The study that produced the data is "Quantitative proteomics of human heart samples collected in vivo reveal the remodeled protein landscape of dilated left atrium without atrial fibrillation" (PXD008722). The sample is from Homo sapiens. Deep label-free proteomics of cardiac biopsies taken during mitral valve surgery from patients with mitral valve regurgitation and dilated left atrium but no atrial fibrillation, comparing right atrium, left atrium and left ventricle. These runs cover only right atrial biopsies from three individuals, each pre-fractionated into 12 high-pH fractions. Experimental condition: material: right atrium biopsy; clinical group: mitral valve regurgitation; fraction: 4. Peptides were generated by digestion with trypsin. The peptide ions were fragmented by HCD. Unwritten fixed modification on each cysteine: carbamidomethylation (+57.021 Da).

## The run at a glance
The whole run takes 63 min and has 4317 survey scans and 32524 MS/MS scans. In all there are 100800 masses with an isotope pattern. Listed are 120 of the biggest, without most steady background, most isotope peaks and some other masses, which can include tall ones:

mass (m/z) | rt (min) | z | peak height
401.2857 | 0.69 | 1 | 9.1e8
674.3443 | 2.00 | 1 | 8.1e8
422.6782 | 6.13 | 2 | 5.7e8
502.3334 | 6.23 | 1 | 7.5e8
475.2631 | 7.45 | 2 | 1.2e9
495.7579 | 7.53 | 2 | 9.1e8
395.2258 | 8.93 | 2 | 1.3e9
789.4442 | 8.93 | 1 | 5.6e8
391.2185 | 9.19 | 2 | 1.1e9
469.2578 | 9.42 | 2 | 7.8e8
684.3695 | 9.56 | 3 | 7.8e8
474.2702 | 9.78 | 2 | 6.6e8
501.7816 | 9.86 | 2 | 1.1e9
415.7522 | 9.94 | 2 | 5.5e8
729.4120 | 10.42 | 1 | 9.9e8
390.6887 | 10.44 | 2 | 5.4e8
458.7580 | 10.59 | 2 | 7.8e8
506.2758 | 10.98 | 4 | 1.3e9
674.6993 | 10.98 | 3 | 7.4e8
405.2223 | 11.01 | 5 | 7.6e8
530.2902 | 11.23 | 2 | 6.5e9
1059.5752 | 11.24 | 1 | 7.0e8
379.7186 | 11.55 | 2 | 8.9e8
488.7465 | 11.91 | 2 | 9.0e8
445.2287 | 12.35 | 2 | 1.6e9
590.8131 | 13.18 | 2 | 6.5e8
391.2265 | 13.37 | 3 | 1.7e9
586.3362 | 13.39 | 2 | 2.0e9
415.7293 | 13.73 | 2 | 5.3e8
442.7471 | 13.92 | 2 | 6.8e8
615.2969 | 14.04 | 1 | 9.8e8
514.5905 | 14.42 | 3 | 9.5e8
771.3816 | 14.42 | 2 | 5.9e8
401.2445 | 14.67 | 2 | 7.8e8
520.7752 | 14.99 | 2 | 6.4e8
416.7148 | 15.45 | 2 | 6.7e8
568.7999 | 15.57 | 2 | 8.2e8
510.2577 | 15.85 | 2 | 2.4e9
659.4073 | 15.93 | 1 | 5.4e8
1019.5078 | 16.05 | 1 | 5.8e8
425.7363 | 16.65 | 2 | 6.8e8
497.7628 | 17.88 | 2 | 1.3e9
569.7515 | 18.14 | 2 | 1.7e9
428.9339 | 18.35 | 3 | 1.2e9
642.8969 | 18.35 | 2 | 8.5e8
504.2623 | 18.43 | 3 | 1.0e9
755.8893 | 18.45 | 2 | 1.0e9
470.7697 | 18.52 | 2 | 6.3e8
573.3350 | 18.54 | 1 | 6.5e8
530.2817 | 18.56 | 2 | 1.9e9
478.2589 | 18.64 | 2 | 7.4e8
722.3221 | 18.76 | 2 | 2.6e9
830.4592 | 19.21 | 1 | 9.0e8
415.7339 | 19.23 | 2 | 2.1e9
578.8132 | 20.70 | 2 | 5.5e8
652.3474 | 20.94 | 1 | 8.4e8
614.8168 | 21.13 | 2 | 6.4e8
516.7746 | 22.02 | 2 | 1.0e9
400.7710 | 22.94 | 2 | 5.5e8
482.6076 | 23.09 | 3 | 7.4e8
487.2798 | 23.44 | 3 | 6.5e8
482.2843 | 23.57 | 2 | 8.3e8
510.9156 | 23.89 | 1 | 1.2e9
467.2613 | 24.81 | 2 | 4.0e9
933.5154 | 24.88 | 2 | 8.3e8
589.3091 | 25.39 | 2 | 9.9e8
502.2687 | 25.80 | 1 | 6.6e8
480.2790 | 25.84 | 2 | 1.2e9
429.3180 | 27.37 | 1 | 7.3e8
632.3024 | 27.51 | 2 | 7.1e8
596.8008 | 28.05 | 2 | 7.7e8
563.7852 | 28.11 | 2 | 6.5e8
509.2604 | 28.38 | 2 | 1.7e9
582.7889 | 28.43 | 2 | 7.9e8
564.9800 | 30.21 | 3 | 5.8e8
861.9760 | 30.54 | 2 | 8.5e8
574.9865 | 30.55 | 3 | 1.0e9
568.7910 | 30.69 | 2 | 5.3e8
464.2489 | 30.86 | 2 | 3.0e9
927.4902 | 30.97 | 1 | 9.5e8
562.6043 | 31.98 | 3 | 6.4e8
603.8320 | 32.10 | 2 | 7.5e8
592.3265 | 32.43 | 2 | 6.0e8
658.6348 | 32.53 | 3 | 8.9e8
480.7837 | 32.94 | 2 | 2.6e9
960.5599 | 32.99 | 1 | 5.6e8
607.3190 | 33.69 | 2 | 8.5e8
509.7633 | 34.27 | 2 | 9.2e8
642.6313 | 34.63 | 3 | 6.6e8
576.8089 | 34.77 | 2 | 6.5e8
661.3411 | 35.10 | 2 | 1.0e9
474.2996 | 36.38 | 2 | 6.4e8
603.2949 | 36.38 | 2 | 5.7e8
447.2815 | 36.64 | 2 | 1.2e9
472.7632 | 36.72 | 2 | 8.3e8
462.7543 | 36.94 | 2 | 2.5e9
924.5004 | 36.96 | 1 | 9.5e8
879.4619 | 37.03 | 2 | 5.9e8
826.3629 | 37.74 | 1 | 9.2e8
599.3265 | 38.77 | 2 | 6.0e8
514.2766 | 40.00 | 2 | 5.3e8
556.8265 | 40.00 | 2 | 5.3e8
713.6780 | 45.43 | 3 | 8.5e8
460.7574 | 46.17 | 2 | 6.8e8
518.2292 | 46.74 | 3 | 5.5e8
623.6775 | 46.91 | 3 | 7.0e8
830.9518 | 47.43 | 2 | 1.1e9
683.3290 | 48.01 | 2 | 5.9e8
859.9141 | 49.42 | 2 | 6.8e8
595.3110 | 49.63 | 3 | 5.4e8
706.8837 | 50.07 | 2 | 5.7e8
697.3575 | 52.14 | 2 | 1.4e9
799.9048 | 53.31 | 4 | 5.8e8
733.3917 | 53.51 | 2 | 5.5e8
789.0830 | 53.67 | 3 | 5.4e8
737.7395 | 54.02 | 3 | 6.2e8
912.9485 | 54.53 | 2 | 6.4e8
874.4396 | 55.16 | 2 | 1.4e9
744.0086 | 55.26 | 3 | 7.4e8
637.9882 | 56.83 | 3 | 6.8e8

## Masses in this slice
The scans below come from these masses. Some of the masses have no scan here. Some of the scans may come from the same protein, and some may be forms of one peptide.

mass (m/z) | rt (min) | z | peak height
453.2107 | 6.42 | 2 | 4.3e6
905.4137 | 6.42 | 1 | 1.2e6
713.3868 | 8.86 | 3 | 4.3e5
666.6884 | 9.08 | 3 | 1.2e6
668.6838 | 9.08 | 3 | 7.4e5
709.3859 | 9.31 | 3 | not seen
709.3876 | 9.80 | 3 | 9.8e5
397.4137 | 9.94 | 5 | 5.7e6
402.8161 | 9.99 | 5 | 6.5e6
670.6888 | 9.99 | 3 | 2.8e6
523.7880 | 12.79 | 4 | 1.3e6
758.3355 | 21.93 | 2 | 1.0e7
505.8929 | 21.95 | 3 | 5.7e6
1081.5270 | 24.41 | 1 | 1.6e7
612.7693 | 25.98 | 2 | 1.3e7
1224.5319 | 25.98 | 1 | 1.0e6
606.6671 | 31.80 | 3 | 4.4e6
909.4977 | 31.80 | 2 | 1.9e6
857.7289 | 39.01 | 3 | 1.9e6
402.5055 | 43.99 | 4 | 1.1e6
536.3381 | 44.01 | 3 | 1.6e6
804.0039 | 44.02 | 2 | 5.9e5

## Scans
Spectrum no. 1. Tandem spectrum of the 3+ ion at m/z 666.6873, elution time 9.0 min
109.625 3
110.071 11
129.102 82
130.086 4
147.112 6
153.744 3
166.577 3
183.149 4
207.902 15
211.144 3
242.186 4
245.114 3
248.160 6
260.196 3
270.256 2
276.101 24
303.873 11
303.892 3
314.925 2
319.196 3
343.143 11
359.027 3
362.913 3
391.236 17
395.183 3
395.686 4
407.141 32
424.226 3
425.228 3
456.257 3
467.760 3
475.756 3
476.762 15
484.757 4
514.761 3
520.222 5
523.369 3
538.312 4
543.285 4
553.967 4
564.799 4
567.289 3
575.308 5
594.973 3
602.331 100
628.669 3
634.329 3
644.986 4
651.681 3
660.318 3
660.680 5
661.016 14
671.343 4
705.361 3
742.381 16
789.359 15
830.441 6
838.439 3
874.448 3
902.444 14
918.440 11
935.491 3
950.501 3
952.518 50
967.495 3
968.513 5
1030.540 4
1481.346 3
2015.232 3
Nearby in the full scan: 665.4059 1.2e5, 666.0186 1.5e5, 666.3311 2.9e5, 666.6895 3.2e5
Assignment: KGHHEAEIKP[Oxidation]LAQSHATK
Reliability: 0.40
Close rivals: KGHHEAELKP[Oxidation]LAQSHATK (prob. 0.30)
Source protein: Myoglobin (MB, P02144), if the peptide is right
Assigned peaks (first sequence): 110.071 -> immonium H, 129.102 -> y(1)-H2O, 130.086 -> y(1)-NH3, 147.112 -> y(1), 248.160 -> y(2), 319.196 -> y(3), 395.183 -> b(7) 2+, 456.257 -> y(4), 475.756 -> y(9)-H2O 2+, 484.757 -> y(9) 2+, 543.285 -> y(5), 660.318 -> b(6), 660.680 -> parent-H2O 3+, 661.016 -> parent-NH3 3+, 671.343 -> y(6), 742.381 -> y(7), 789.359 -> b(7), 838.439 -> y(15) 2+, 874.448 -> a(8), 902.444 -> b(8), 950.501 -> y(9)-H2O, 968.513 -> y(9), 1030.540 -> b(9)

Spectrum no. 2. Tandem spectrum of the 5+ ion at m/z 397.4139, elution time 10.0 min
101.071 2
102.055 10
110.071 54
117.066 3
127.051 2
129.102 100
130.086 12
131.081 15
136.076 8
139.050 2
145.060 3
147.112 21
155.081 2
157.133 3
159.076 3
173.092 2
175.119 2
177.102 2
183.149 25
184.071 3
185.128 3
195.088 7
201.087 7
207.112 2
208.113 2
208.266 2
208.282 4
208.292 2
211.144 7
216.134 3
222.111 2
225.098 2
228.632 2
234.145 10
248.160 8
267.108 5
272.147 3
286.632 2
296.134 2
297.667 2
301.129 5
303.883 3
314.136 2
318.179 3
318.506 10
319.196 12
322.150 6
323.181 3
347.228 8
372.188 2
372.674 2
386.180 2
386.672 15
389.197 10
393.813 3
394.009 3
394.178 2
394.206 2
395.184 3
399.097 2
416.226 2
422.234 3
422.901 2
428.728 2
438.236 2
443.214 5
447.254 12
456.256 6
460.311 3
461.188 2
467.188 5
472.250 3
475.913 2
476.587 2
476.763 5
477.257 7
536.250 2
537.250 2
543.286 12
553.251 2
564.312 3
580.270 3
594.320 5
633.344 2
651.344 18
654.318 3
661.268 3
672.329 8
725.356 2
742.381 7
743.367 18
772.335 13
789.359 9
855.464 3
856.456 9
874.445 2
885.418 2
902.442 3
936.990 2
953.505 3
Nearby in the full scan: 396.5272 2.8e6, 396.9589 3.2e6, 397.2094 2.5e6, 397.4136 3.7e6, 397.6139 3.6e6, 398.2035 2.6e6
Assignment: KGHHEAEIKPLAQ[Deamidated]SHATK
Reliability: 0.55
Close rivals: KGHHEAELKPLAQ[Deamidated]SHATK (prob. 0.40)
Source protein: Myoglobin (MB, P02144)
Assigned peaks (first sequence): 102.055 -> immonium E, 110.071 -> immonium H, 129.102 -> y(1)-H2O, 130.086 -> y(1)-NH3, 147.112 -> y(1), 155.081 -> AT-H2O internal, 157.133 -> LA-CO internal, 173.092 -> AT internal, 183.149 -> PL-CO internal, 185.128 -> LA internal, 195.088 -> GH internal, 201.087 -> EA internal, 211.144 -> PL internal, 222.111 -> b(4)-NH3 2+, 225.098 -> SH internal, 228.632 -> y(4) 2+, 248.160 -> y(2), 267.108 -> HE internal, 272.147 -> y(5) 2+, 286.632 -> b(5)-NH3 2+, 296.134 -> SHA internal, 318.506 -> y(9) 3+, 319.196 -> y(3), 322.150 -> b(6)-NH3 2+, 323.181 -> b(3), 372.188 -> y(7) 2+, 386.180 -> b(7)-H2O 2+, 386.672 -> b(7)-NH3 2+, 393.813 -> parent-H2O 5+, 394.009 -> parent-NH3 5+, 394.206 -> parent-NH3 5+ M+1, 395.184 -> b(7) 2+, 428.728 -> y(8) 2+, 443.214 -> b(4)-NH3, 456.256 -> y(4), 461.188 -> GHHE internal, 467.188 -> HEAE internal, 477.257 -> y(9) 2+, 543.286 -> y(5), 654.318 -> y(6)-H2O, 672.329 -> y(6), 725.356 -> y(7)-H2O, 743.367 -> y(7), 772.335 -> b(7)-NH3, 789.359 -> b(7), 856.456 -> y(8), 885.418 -> b(8)-NH3, 902.442 -> b(8), 953.505 -> y(9)

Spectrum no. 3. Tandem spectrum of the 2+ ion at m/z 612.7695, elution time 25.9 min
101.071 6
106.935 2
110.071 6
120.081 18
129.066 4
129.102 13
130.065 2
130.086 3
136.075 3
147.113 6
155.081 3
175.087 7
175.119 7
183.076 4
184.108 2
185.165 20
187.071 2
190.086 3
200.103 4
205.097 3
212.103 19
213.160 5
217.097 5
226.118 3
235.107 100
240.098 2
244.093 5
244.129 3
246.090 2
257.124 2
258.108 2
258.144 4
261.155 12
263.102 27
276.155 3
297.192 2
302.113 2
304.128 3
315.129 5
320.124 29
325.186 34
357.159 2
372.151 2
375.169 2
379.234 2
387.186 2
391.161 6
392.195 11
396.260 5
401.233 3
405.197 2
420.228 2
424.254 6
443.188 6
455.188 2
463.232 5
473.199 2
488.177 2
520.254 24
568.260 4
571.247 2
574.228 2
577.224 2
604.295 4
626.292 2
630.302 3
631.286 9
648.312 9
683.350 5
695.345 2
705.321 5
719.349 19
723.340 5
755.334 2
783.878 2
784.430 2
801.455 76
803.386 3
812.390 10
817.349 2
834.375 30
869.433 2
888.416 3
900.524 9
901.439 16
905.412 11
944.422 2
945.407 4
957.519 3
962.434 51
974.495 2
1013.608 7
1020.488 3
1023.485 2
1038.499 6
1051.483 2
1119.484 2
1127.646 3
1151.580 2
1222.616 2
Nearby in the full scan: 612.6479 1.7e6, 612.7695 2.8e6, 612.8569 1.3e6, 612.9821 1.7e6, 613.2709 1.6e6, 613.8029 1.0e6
Assignment: DFGADAQGAMNK
Reliability: 0.99
Source protein: Myoglobin (MB, P02144)
Assigned peaks: 101.071 -> immonium Q, 120.081 -> immonium F, 129.066 -> GA internal, 129.102 -> y(1)-H2O, 130.086 -> y(1)-NH3, 147.113 -> y(1), 187.071 -> AD internal, 200.103 -> AQ internal, 205.097 -> FG internal, 235.107 -> a(2), 244.093 -> GAD internal, 244.129 -> y(2)-NH3, 246.090 -> MN internal, 257.124 -> AQG internal, 258.108 -> ADA internal, 261.155 -> y(2), 263.102 -> b(2), 302.113 -> b(3)-H2O, 315.129 -> DAQ internal, 320.124 -> b(3), 372.151 -> DAQG internal, 375.169 -> y(3)-NH3, 391.161 -> b(4), 392.195 -> y(3), 463.232 -> y(4), 488.177 -> b(5)-H2O, 520.254 -> y(5), 577.224 -> b(6), 631.286 -> y(6)-NH3, 648.312 -> y(6), 719.349 -> y(7), 817.349 -> y(8)-NH3, 834.375 -> y(8), 905.412 -> y(9), 944.422 -> y(10)-H2O, 945.407 -> y(10)-NH3, 962.434 -> y(10)

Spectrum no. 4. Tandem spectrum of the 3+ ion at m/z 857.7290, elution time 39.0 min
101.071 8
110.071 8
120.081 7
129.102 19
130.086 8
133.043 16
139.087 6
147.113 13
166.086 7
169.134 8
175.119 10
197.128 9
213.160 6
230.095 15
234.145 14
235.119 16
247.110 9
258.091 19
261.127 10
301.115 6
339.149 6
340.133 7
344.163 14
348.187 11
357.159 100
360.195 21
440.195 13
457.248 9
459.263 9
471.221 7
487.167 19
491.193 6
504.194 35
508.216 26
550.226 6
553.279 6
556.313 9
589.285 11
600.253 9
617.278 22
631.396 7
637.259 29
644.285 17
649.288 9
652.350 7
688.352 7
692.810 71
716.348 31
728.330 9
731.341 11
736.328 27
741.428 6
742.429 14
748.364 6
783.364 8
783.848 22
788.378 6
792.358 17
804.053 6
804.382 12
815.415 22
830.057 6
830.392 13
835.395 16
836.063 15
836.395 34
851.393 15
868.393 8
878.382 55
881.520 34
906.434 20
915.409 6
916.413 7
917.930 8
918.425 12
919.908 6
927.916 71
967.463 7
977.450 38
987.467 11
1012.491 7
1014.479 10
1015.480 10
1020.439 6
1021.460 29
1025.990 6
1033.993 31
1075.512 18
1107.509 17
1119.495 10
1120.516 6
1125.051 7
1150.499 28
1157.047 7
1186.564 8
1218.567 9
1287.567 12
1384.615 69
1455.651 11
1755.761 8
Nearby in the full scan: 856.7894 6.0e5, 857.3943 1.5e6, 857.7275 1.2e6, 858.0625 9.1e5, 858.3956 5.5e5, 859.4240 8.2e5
Assignment: no reliable match

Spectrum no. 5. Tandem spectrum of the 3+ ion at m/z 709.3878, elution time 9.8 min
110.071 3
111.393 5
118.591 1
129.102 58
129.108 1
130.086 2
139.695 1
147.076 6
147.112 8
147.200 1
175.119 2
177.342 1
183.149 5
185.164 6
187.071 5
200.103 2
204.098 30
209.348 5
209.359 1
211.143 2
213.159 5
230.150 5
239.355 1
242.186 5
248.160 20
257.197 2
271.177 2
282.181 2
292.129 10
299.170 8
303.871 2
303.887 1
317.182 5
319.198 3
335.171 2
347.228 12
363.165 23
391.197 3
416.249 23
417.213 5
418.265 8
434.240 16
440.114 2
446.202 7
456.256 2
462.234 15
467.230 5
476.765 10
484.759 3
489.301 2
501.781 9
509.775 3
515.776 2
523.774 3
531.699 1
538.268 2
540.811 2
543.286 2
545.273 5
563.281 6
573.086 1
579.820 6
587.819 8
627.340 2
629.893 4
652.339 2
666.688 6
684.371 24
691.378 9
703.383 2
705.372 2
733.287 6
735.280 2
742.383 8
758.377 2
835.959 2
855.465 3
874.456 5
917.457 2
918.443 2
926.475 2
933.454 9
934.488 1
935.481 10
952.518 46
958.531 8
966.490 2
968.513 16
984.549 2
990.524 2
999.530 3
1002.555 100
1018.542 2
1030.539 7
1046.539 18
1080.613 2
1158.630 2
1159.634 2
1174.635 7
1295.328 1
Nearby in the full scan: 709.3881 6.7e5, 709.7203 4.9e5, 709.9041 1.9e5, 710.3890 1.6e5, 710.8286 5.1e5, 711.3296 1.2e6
Assignment: KKGHH[Oxidation]EAEIKPLAQSHATK
Reliability: 0.25
Close rivals: KKGH[Oxidation]HEAEIKPLAQSHATK (prob. 0.25); KKGH[Oxidation]HEAELKPLAQSHATK (prob. 0.20)
Source protein: Myoglobin (MB, P02144), if the peptide is right
Assigned peaks (first sequence): 110.071 -> immonium H, 129.102 -> b(2) 2+, 130.086 -> y(1)-NH3, 147.112 -> y(1), 230.150 -> y(2)-H2O, 248.160 -> y(2), 257.197 -> b(2), 282.181 -> PLA internal, 319.198 -> y(3), 456.256 -> y(4), 467.230 -> b(8) 2+, 476.765 -> y(9) 2+, 523.774 -> b(9) 2+, 540.811 -> y(10) 2+, 543.286 -> y(5), 587.819 -> b(10) 2+, 627.340 -> b(11)-H2O 2+, 666.688 -> y(18) 3+, 684.371 -> b(12)-NH3 2+, 703.383 -> parent-H2O 3+, 742.383 -> y(7), 835.959 -> b(15) 2+, 855.465 -> y(8), 926.475 -> y(17)-H2O 2+, 933.454 -> b(8), 935.481 -> y(17) 2+, 952.518 -> y(9), 990.524 -> b(18) 2+, 999.530 -> y(18) 2+, 1018.542 -> a(9), 1046.539 -> b(9), 1080.613 -> y(10), 1174.635 -> b(10)

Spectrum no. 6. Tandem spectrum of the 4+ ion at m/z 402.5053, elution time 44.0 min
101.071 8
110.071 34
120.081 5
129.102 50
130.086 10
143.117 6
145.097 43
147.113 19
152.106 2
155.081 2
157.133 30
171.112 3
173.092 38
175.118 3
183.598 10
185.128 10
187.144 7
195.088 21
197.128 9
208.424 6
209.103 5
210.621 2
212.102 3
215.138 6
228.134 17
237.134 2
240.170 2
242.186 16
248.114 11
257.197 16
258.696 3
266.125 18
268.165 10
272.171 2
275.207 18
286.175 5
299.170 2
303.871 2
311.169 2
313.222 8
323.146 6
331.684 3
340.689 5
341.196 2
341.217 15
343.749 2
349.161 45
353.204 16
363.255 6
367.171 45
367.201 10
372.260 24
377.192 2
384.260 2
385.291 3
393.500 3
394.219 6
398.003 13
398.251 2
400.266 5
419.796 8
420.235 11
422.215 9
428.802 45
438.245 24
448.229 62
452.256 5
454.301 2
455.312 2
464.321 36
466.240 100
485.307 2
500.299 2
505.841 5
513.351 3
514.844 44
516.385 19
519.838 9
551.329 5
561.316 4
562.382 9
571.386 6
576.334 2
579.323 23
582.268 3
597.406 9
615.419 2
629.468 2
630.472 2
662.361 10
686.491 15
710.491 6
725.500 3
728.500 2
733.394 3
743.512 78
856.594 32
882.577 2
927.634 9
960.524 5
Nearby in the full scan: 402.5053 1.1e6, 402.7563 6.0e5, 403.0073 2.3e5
Assignment: HGATVLTALGGILKKK
Reliability: 0.99
Source protein: Myoglobin (MB, P02144)
Assigned peaks: 110.071 -> immonium H, 129.102 -> y(1)-H2O, 130.086 -> y(1)-NH3, 143.117 -> LG-CO internal, 145.097 -> AT-CO internal, 147.113 -> y(1), 155.081 -> AT-H2O internal, 157.133 -> AL-CO internal, 171.112 -> LG internal, 173.092 -> AT internal, 185.128 -> AL internal, 187.144 -> LT-CO internal, 195.088 -> b(2), 197.128 -> LT-H2O internal, 215.138 -> LT internal, 228.134 -> LGG internal, 242.186 -> LK internal, 248.114 -> b(3)-H2O, 257.197 -> y(2)-H2O, 258.696 -> y(4) 2+, 266.125 -> b(3), 268.165 -> LTA-H2O internal, 275.207 -> y(2), 286.175 -> LTA internal, 299.170 -> ALGG internal, 331.684 -> b(7)-H2O 2+, 340.689 -> b(7) 2+, 341.217 -> LGGI internal, 343.749 -> y(6) 2+, 349.161 -> b(4)-H2O, 367.171 -> b(4), 367.201 -> b(8)-H2O 2+, 372.260 -> y(7) 2+, 385.291 -> y(3)-H2O, 398.003 -> parent-H2O 4+, 398.251 -> parent-NH3 4+, 428.802 -> y(8) 2+, 438.245 -> a(5), 448.229 -> b(5)-H2O, 452.256 -> b(10)-H2O 2+, 464.321 -> y(9) 2+, 466.240 -> b(5), 505.841 -> y(10)-H2O 2+, 514.844 -> y(10) 2+, 516.385 -> y(4), 551.329 -> a(6), 561.316 -> b(6)-H2O, 562.382 -> y(11)-H2O 2+, 571.386 -> y(11) 2+, 579.323 -> b(6), 629.468 -> y(5), 662.361 -> b(7)-H2O, 686.491 -> y(6), 733.394 -> b(8)-H2O, 743.512 -> y(7), 856.594 -> y(8), 927.634 -> y(9), 960.524 -> b(11)-H2O

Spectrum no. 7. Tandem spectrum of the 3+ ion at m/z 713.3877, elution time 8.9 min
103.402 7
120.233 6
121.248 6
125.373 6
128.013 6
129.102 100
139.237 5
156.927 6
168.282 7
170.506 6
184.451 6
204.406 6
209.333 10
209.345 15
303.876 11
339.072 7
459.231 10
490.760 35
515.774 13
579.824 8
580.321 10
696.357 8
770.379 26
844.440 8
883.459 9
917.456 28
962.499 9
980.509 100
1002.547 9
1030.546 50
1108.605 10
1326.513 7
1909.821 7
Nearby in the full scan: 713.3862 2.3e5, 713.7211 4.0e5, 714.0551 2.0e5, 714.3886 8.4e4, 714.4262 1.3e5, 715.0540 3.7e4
Assignment: KKGHHEAEIKPLAQS[Formyl]HATK
Reliability: 0.20
Close rivals: KKGHHEAELKPLAQS[Formyl]HATK (prob. 0.15); KKGHHEAEIKPLAQSHAT[Formyl]K (prob. 0.05)
Source protein: Myoglobin (MB, P02144), if the peptide is right
Assigned peaks (first sequence): 129.102 -> b(2) 2+, 459.231 -> b(8) 2+, 490.760 -> y(9) 2+, 515.774 -> b(9) 2+, 579.824 -> b(10) 2+, 580.321 -> b(10) 2+ M+1, 770.379 -> y(7), 844.440 -> y(15) 2+, 883.459 -> y(8), 917.456 -> b(8), 962.499 -> y(9)-H2O, 980.509 -> y(9), 1002.547 -> a(9), 1030.546 -> b(9), 1108.605 -> y(10)

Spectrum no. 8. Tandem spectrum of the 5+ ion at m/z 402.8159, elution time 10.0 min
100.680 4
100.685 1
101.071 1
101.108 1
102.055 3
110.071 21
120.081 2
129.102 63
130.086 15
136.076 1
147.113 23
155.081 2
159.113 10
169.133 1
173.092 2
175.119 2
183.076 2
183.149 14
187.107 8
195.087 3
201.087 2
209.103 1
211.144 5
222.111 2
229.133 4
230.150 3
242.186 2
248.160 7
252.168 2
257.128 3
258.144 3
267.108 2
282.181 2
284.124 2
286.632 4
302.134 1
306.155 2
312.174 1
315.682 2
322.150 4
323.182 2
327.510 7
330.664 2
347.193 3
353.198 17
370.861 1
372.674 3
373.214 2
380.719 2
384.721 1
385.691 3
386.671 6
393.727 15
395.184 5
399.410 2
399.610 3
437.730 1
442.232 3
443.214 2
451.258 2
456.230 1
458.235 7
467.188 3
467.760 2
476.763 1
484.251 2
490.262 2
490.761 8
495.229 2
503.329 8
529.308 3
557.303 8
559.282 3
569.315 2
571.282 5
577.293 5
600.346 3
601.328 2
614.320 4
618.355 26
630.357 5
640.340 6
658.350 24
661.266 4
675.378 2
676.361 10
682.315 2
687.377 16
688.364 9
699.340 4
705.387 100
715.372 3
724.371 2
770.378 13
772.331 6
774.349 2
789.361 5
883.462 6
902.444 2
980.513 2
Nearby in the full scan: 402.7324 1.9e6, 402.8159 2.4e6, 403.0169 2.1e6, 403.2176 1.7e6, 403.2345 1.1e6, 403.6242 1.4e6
Assignment: no reliable match

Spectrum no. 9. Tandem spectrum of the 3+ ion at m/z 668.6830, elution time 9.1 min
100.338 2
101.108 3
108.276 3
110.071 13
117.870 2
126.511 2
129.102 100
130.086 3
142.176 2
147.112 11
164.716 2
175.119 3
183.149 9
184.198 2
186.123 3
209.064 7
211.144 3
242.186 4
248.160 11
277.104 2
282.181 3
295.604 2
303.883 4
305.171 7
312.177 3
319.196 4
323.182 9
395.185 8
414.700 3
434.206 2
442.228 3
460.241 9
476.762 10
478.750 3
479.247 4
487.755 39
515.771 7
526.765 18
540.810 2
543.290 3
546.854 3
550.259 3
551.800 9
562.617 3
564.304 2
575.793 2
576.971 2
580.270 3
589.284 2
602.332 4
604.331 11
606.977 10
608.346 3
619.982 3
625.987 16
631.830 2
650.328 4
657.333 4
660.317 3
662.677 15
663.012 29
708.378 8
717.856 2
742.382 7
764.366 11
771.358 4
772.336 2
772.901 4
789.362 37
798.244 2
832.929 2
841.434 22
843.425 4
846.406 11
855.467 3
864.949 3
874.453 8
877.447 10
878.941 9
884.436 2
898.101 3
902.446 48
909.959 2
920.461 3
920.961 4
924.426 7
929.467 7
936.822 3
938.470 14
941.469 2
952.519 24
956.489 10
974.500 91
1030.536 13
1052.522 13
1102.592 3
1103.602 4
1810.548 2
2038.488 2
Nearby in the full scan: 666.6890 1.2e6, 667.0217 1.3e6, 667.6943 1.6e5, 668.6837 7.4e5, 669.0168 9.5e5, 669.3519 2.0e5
Assignment: unidentified

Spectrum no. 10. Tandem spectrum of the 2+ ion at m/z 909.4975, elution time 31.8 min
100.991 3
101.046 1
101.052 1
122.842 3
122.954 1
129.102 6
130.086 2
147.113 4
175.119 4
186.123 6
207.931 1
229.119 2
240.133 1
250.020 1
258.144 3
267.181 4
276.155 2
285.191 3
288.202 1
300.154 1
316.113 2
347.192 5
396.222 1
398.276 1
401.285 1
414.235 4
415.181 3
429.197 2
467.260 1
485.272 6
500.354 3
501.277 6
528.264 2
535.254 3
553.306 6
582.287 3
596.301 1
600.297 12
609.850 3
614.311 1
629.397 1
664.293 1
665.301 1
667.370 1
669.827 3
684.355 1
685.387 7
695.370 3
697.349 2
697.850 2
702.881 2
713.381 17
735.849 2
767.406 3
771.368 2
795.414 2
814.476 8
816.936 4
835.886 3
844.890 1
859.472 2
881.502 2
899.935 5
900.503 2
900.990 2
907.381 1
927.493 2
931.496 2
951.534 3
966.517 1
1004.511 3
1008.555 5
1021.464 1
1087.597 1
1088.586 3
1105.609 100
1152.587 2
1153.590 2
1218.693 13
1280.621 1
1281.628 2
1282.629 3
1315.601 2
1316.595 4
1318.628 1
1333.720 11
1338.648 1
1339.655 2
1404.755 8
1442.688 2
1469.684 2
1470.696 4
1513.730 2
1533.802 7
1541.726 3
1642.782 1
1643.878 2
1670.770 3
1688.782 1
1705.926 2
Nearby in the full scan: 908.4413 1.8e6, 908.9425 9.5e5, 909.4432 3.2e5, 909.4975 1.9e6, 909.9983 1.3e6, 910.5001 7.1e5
Assignment: GKVEADIPGHGQEVLIR
Reliability: 0.99
Source protein: Myoglobin (MB, P02144)
Assigned peaks: 175.119 -> y(1), 186.123 -> b(2), 229.119 -> VE internal, 267.181 -> b(3)-H2O, 285.191 -> b(3), 288.202 -> y(2), 300.154 -> VEA internal, 316.113 -> EAD internal, 396.222 -> b(4)-H2O, 401.285 -> y(3), 414.235 -> b(4), 415.181 -> VEAD internal, 429.197 -> EADI internal, 467.260 -> b(5)-H2O, 485.272 -> b(5), 500.354 -> y(4), 553.306 -> y(10) 2+, 582.287 -> b(6)-H2O, 600.297 -> b(6), 609.850 -> y(11) 2+, 629.397 -> y(5), 685.387 -> a(7), 695.370 -> b(7)-H2O, 702.881 -> y(13) 2+, 713.381 -> b(7), 767.406 -> y(14) 2+, 814.476 -> y(7), 816.936 -> y(15) 2+, 900.990 -> parent-NH3 2+, 951.534 -> y(8), 1004.511 -> b(10), 1008.555 -> y(9), 1087.597 -> y(10)-H2O, 1088.586 -> y(10)-NH3, 1105.609 -> y(10), 1218.693 -> y(11), 1318.628 -> b(13), 1333.720 -> y(12), 1404.755 -> y(13), 1533.802 -> y(14), 1643.878 -> b(16)

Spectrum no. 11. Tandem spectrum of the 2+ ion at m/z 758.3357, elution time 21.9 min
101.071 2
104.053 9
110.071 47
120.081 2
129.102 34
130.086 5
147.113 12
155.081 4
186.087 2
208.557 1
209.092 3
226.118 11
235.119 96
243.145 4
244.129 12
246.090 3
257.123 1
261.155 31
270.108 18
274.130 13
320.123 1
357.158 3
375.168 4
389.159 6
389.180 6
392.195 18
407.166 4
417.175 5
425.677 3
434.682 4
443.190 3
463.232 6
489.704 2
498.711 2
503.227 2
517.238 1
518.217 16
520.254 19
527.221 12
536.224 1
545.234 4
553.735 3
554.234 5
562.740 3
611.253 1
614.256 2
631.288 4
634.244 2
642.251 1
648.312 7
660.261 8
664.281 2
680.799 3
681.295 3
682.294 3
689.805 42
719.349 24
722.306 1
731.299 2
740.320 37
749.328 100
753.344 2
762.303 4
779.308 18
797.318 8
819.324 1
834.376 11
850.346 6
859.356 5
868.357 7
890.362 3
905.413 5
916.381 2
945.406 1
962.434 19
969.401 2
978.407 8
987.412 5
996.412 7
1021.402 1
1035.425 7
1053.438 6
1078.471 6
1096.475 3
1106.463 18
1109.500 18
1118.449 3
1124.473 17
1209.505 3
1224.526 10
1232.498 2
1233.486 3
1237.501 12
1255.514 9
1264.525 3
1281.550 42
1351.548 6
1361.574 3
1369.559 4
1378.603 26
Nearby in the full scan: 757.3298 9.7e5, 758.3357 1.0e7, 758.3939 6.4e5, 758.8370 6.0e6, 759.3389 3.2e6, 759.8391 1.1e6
Against scan 3, this peptide measures about 291.13 Da heavier. Recurring here: that scan's y(3), y(4), y(5), y(6), y(7), y(8), y(9) and y(10). Shifted by that mass: that scan's b(2) to 554.234 (b(5) here), b(3) to 611.253 (b(6) here), b(4) to 682.294 (b(7) here), b(6) to 868.357 (b(9) here).
Assignment: HPGDFGADAQGAMNK
Reliability: 0.99
Source protein: Myoglobin (MB, P02144)
Assigned peaks: 101.071 -> immonium Q, 104.053 -> immonium M, 110.071 -> immonium H, 120.081 -> immonium F, 129.102 -> y(1)-H2O, 130.086 -> y(1)-NH3, 147.113 -> y(1), 155.081 -> PG internal, 186.087 -> QG internal, 235.119 -> b(2), 243.145 -> y(2)-H2O, 244.129 -> y(2)-NH3, 246.090 -> MN internal, 257.123 -> AQG internal, 261.155 -> y(2), 270.108 -> PGD internal, 274.130 -> b(3)-H2O, 320.123 -> GDF internal, 375.168 -> y(3)-NH3, 389.159 -> b(4)-H2O, 392.195 -> y(3), 407.166 -> b(4), 417.175 -> PGDF internal, 425.677 -> b(9)-H2O 2+, 434.682 -> b(9) 2+, 463.232 -> y(4), 489.704 -> b(10)-H2O 2+, 498.711 -> b(10) 2+, 503.227 -> y(5)-NH3, 518.217 -> b(11)-H2O 2+, 520.254 -> y(5), 527.221 -> b(11) 2+, 536.224 -> b(5)-H2O, 545.234 -> PGDFGA internal, 553.735 -> b(12)-H2O 2+, 554.234 -> b(5), 562.740 -> b(12) 2+, 611.253 -> b(6), 631.288 -> y(6)-NH3, 648.312 -> y(6), 664.281 -> b(7)-H2O, 680.799 -> y(14)-H2O 2+, 681.295 -> y(14)-NH3 2+, 682.294 -> b(7), 689.805 -> y(14) 2+, 719.349 -> y(7), 749.328 -> parent-H2O 2+, 779.308 -> b(8)-H2O, 797.318 -> b(8), 834.376 -> y(8), 850.346 -> b(9)-H2O, 868.357 -> b(9), 905.413 -> y(9), 945.406 -> y(10)-NH3, 962.434 -> y(10), 978.407 -> b(10)-H2O, 996.412 -> b(10), 1035.425 -> b(11)-H2O, 1053.438 -> b(11), 1096.475 -> a(12), 1106.463 -> b(12)-H2O, 1109.500 -> y(11), 1124.473 -> b(12), 1224.526 -> y(12), 1237.501 -> b(13)-H2O, 1255.514 -> b(13), 1264.525 -> y(13)-NH3, 1281.550 -> y(13), 1351.548 -> b(14)-H2O, 1361.574 -> y(14)-NH3, 1369.559 -> b(14), 1378.603 -> y(14)

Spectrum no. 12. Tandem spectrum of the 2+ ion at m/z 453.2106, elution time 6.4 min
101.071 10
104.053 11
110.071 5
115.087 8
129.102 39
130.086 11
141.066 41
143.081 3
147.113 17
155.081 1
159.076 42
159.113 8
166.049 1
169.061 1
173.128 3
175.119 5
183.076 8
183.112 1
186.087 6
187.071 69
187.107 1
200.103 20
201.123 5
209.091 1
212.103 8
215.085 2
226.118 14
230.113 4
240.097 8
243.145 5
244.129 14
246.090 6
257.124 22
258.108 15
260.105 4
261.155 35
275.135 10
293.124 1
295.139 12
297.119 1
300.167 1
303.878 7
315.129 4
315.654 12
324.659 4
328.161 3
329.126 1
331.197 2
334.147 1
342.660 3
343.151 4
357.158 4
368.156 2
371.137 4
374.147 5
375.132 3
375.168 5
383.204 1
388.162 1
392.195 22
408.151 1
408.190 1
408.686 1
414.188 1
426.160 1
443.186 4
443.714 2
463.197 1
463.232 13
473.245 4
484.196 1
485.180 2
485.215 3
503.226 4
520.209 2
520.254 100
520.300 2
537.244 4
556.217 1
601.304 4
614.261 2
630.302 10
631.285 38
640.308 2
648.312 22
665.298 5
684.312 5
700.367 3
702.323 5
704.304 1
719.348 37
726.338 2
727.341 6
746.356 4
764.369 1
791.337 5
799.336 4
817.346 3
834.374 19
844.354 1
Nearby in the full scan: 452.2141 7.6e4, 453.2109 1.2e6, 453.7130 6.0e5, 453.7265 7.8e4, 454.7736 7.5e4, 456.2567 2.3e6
Against scan 3, this peptide measures about 319.12 Da lighter. Shared peaks include scan 3's y(1), y(2), y(3), y(4), y(5), y(6), y(7) and y(8). Moved by the same mass: that scan's b(6) to 258.108 (b(3) here).
Assignment: ADAQGAMNK
Reliability: 0.99
Source protein: Myoglobin (MB, P02144)
Assigned peaks: 101.071 -> immonium Q, 104.053 -> immonium M, 129.102 -> y(1)-H2O, 130.086 -> y(1)-NH3, 147.113 -> y(1), 159.076 -> a(2), 169.061 -> b(2)-H2O, 186.087 -> QG internal, 187.071 -> b(2), 200.103 -> AQ internal, 230.113 -> a(3), 240.097 -> b(3)-H2O, 243.145 -> y(2)-H2O, 244.129 -> y(2)-NH3, 246.090 -> MN internal, 257.124 -> AQG internal, 258.108 -> b(3), 260.105 -> GAM internal, 261.155 -> y(2), 315.129 -> DAQ internal, 324.659 -> y(6) 2+, 328.161 -> AQGA internal, 368.156 -> b(4)-H2O, 374.147 -> GAMN internal, 375.168 -> y(3)-NH3, 388.162 -> QGAM internal, 392.195 -> y(3), 408.686 -> y(8)-H2O 2+, 426.160 -> b(5)-NH3, 443.186 -> b(5), 463.232 -> y(4), 503.226 -> y(5)-NH3, 520.254 -> y(5), 631.285 -> y(6)-NH3, 648.312 -> y(6), 702.323 -> y(7)-NH3, 719.348 -> y(7), 817.346 -> y(8)-NH3, 834.374 -> y(8)

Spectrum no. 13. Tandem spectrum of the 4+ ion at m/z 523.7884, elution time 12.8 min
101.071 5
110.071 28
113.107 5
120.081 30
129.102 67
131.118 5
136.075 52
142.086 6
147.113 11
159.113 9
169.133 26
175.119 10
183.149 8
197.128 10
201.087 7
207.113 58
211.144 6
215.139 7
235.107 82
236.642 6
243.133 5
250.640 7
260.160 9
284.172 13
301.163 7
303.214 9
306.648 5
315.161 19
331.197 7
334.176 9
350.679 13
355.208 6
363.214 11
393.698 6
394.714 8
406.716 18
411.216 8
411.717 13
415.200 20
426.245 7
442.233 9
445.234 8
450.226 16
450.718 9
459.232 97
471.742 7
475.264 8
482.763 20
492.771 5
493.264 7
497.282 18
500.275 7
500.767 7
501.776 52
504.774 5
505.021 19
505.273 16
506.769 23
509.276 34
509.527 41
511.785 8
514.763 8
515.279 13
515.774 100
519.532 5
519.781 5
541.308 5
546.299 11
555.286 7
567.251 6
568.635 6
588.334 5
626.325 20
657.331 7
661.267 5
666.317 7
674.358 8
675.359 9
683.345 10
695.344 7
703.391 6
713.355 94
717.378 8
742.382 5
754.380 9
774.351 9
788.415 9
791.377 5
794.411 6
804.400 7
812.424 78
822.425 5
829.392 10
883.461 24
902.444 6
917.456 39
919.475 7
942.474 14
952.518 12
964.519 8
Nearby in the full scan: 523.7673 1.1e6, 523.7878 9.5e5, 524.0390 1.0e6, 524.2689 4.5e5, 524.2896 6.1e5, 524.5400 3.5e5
Assignment: no reliable match

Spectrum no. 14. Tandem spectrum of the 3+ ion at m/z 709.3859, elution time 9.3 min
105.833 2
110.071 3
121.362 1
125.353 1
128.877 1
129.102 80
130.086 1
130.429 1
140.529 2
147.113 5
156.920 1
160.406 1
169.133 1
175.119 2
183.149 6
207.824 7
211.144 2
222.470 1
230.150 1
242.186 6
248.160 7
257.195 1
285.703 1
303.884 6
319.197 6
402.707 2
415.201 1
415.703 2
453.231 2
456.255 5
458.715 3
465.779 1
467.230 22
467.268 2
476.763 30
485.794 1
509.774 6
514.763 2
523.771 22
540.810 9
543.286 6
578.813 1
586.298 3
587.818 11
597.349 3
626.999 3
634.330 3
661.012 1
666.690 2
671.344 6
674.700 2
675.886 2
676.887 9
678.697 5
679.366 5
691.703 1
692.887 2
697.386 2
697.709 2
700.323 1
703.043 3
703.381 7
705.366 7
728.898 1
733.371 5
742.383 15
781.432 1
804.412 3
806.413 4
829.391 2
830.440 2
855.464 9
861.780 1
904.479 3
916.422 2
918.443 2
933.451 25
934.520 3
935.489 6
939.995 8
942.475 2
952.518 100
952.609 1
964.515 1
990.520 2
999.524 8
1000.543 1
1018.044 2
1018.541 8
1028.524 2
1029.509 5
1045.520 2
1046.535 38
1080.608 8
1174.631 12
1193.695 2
Assignment: KKGH[Oxidation]HEAEIKPLAQSHATK
Reliability: 0.40
Close rivals: KKGH[Oxidation]HEAELKPLAQSHATK (prob. 0.30)
Source protein: Myoglobin (MB, P02144), if the peptide is right
Assigned peaks (first sequence): 110.071 -> immonium H, 129.102 -> b(2) 2+, 130.086 -> y(1)-NH3, 147.113 -> y(1), 183.149 -> PL-CO internal, 211.144 -> PL internal, 230.150 -> y(2)-H2O, 242.186 -> IK internal, 248.160 -> y(2), 257.195 -> b(2), 319.197 -> y(3), 402.707 -> b(7) 2+, 456.255 -> y(4), 458.715 -> b(8)-NH3 2+, 467.230 -> b(8) 2+, 467.268 -> b(4), 476.763 -> y(9) 2+, 514.763 -> b(9)-H2O 2+, 523.771 -> b(9) 2+, 540.810 -> y(10) 2+, 543.286 -> y(5), 578.813 -> b(10)-H2O 2+, 587.818 -> b(10) 2+, 597.349 -> y(11) 2+, 634.330 -> PLAQSH internal, 666.690 -> y(18) 3+, 671.344 -> y(6), 692.887 -> b(12) 2+, 697.386 -> y(13) 2+, 703.381 -> parent-H2O 3+, 733.371 -> b(6), 742.383 -> y(7), 804.412 -> b(7), 830.440 -> y(15) 2+, 855.464 -> y(8), 904.479 -> b(16) 2+, 916.422 -> b(8)-NH3, 933.451 -> b(8), 939.995 -> b(17) 2+, 952.518 -> y(9), 990.520 -> b(18) 2+, 999.524 -> y(18) 2+, 1018.541 -> a(9), 1028.524 -> b(9)-H2O, 1029.509 -> b(9)-NH3, 1046.535 -> b(9), 1080.608 -> y(10), 1174.631 -> b(10), 1193.695 -> y(11)

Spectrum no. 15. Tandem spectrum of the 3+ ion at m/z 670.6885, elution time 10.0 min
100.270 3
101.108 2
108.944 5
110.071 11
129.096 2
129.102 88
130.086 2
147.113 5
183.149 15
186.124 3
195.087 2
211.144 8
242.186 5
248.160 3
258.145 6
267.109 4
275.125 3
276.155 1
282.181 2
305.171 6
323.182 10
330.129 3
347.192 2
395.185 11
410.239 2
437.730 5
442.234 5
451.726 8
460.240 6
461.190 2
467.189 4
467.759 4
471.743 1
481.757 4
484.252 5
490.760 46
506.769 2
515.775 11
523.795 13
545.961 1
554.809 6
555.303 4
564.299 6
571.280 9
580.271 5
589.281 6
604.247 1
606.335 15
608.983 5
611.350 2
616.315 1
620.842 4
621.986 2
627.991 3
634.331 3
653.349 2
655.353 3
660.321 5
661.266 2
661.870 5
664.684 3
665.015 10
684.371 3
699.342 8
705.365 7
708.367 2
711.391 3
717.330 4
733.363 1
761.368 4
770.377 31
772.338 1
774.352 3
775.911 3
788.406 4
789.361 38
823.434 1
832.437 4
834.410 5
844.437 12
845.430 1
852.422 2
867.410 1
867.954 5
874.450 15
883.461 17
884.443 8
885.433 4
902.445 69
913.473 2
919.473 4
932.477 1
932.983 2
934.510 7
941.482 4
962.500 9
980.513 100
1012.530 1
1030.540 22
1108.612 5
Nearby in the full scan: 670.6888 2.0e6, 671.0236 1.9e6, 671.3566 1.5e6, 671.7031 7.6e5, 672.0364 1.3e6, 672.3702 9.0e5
Assignment: KGHHEAEIKPLAQSHAT[Formyl]K
Reliability: 0.50
Close rivals: KGHHEAELKPLAQSHAT[Formyl]K (prob. 0.40)
Source protein: Myoglobin (MB, P02144)
Assigned peaks (first sequence): 101.108 -> a(1), 110.071 -> immonium H, 129.102 -> y(1)-H2O, 130.086 -> y(1)-NH3, 147.113 -> y(1), 183.149 -> PL-CO internal, 186.124 -> b(2), 195.087 -> GH internal, 211.144 -> PL internal, 242.186 -> IK internal, 258.145 -> y(2)-H2O, 267.109 -> HE internal, 275.125 -> HH internal, 276.155 -> y(2), 282.181 -> PLA internal, 305.171 -> b(3)-H2O, 323.182 -> b(3), 330.129 -> EAE internal, 347.192 -> y(3), 395.185 -> b(7) 2+, 410.239 -> PLAQ internal, 442.234 -> y(8) 2+, 451.726 -> b(8) 2+, 460.240 -> b(4), 461.190 -> GHHE internal, 467.189 -> HEAE internal, 481.757 -> y(9)-H2O 2+, 484.252 -> y(4), 490.760 -> y(9) 2+, 506.769 -> b(9)-H2O 2+, 515.775 -> b(9) 2+, 554.809 -> y(10) 2+, 564.299 -> b(10) 2+, 571.280 -> y(5), 589.281 -> b(5), 608.983 -> y(16) 3+, 611.350 -> y(11) 2+, 620.842 -> b(11) 2+, 627.991 -> y(17) 3+, 634.331 -> PLAQSH internal, 660.321 -> b(6), 664.684 -> parent-H2O 3+, 665.015 -> parent-NH3 3+, 699.342 -> y(6), 711.391 -> y(13) 2+, 761.368 -> a(7), 770.377 -> y(7), 772.338 -> b(7)-NH3, 775.911 -> y(14) 2+, 789.361 -> b(7), 823.434 -> b(15)-H2O 2+, 832.437 -> b(15) 2+, 844.437 -> y(15) 2+, 867.954 -> b(16) 2+, 874.450 -> a(8), 883.461 -> y(8), 884.443 -> b(8)-H2O, 902.445 -> b(8), 932.477 -> b(17) 2+, 932.983 -> b(17) 2+ M+1, 941.482 -> y(17) 2+, 962.500 -> y(9)-H2O, 980.513 -> y(9), 1012.530 -> b(9)-H2O, 1030.540 -> b(9), 1108.612 -> y(10)

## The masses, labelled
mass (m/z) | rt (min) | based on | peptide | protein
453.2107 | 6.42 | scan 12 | ADAQGAMNK | MB
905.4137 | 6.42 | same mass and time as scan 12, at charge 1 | ADAQGAMNK | MB
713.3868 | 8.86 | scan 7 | KKGHHEAEIKPLAQS[Formyl]HATK (only a guess) | MB, if the peptide is right
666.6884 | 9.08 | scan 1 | KGHHEAEIKP[Oxidation]LAQSHATK (only a guess) | MB, if the peptide is right
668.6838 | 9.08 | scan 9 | unknown | -
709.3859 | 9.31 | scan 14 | KKGH[Oxidation]HEAEIKPLAQSHATK (only a guess) | MB, if the peptide is right
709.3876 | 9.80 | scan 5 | KKGHH[Oxidation]EAEIKPLAQSHATK (only a guess) | MB, if the peptide is right
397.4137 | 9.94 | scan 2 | KGHHEAEIKPLAQ[Deamidated]SHATK (I or L uncertain) | MB
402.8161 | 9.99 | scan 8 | unknown | -
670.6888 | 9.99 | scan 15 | KGHHEAEIKPLAQSHAT[Formyl]K (I or L uncertain) | MB
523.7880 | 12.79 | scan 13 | unknown | -
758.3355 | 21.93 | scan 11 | HPGDFGADAQGAMNK | MB
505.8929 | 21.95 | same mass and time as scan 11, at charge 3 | HPGDFGADAQGAMNK | MB
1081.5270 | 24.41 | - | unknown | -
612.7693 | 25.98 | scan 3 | DFGADAQGAMNK | MB
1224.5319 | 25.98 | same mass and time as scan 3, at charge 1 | DFGADAQGAMNK | MB
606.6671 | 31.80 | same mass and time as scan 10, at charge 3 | GKVEADIPGHGQEVLIR | MB
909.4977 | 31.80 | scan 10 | GKVEADIPGHGQEVLIR | MB
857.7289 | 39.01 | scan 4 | unknown | -
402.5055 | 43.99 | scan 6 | HGATVLTALGGILKKK | MB
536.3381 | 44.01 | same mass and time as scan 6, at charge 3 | HGATVLTALGGILKKK | MB
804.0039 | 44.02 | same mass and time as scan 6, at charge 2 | HGATVLTALGGILKKK | MB

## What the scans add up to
- Scans 2, 3, 6, 10, 11, 12 and 15: 6 peptides of Myoglobin (MB, P02144). These scans cover residues 16-32, 65-97 and 120-134 of its 154 residues. Scans 1, 5, 7 and 14 may belong here too.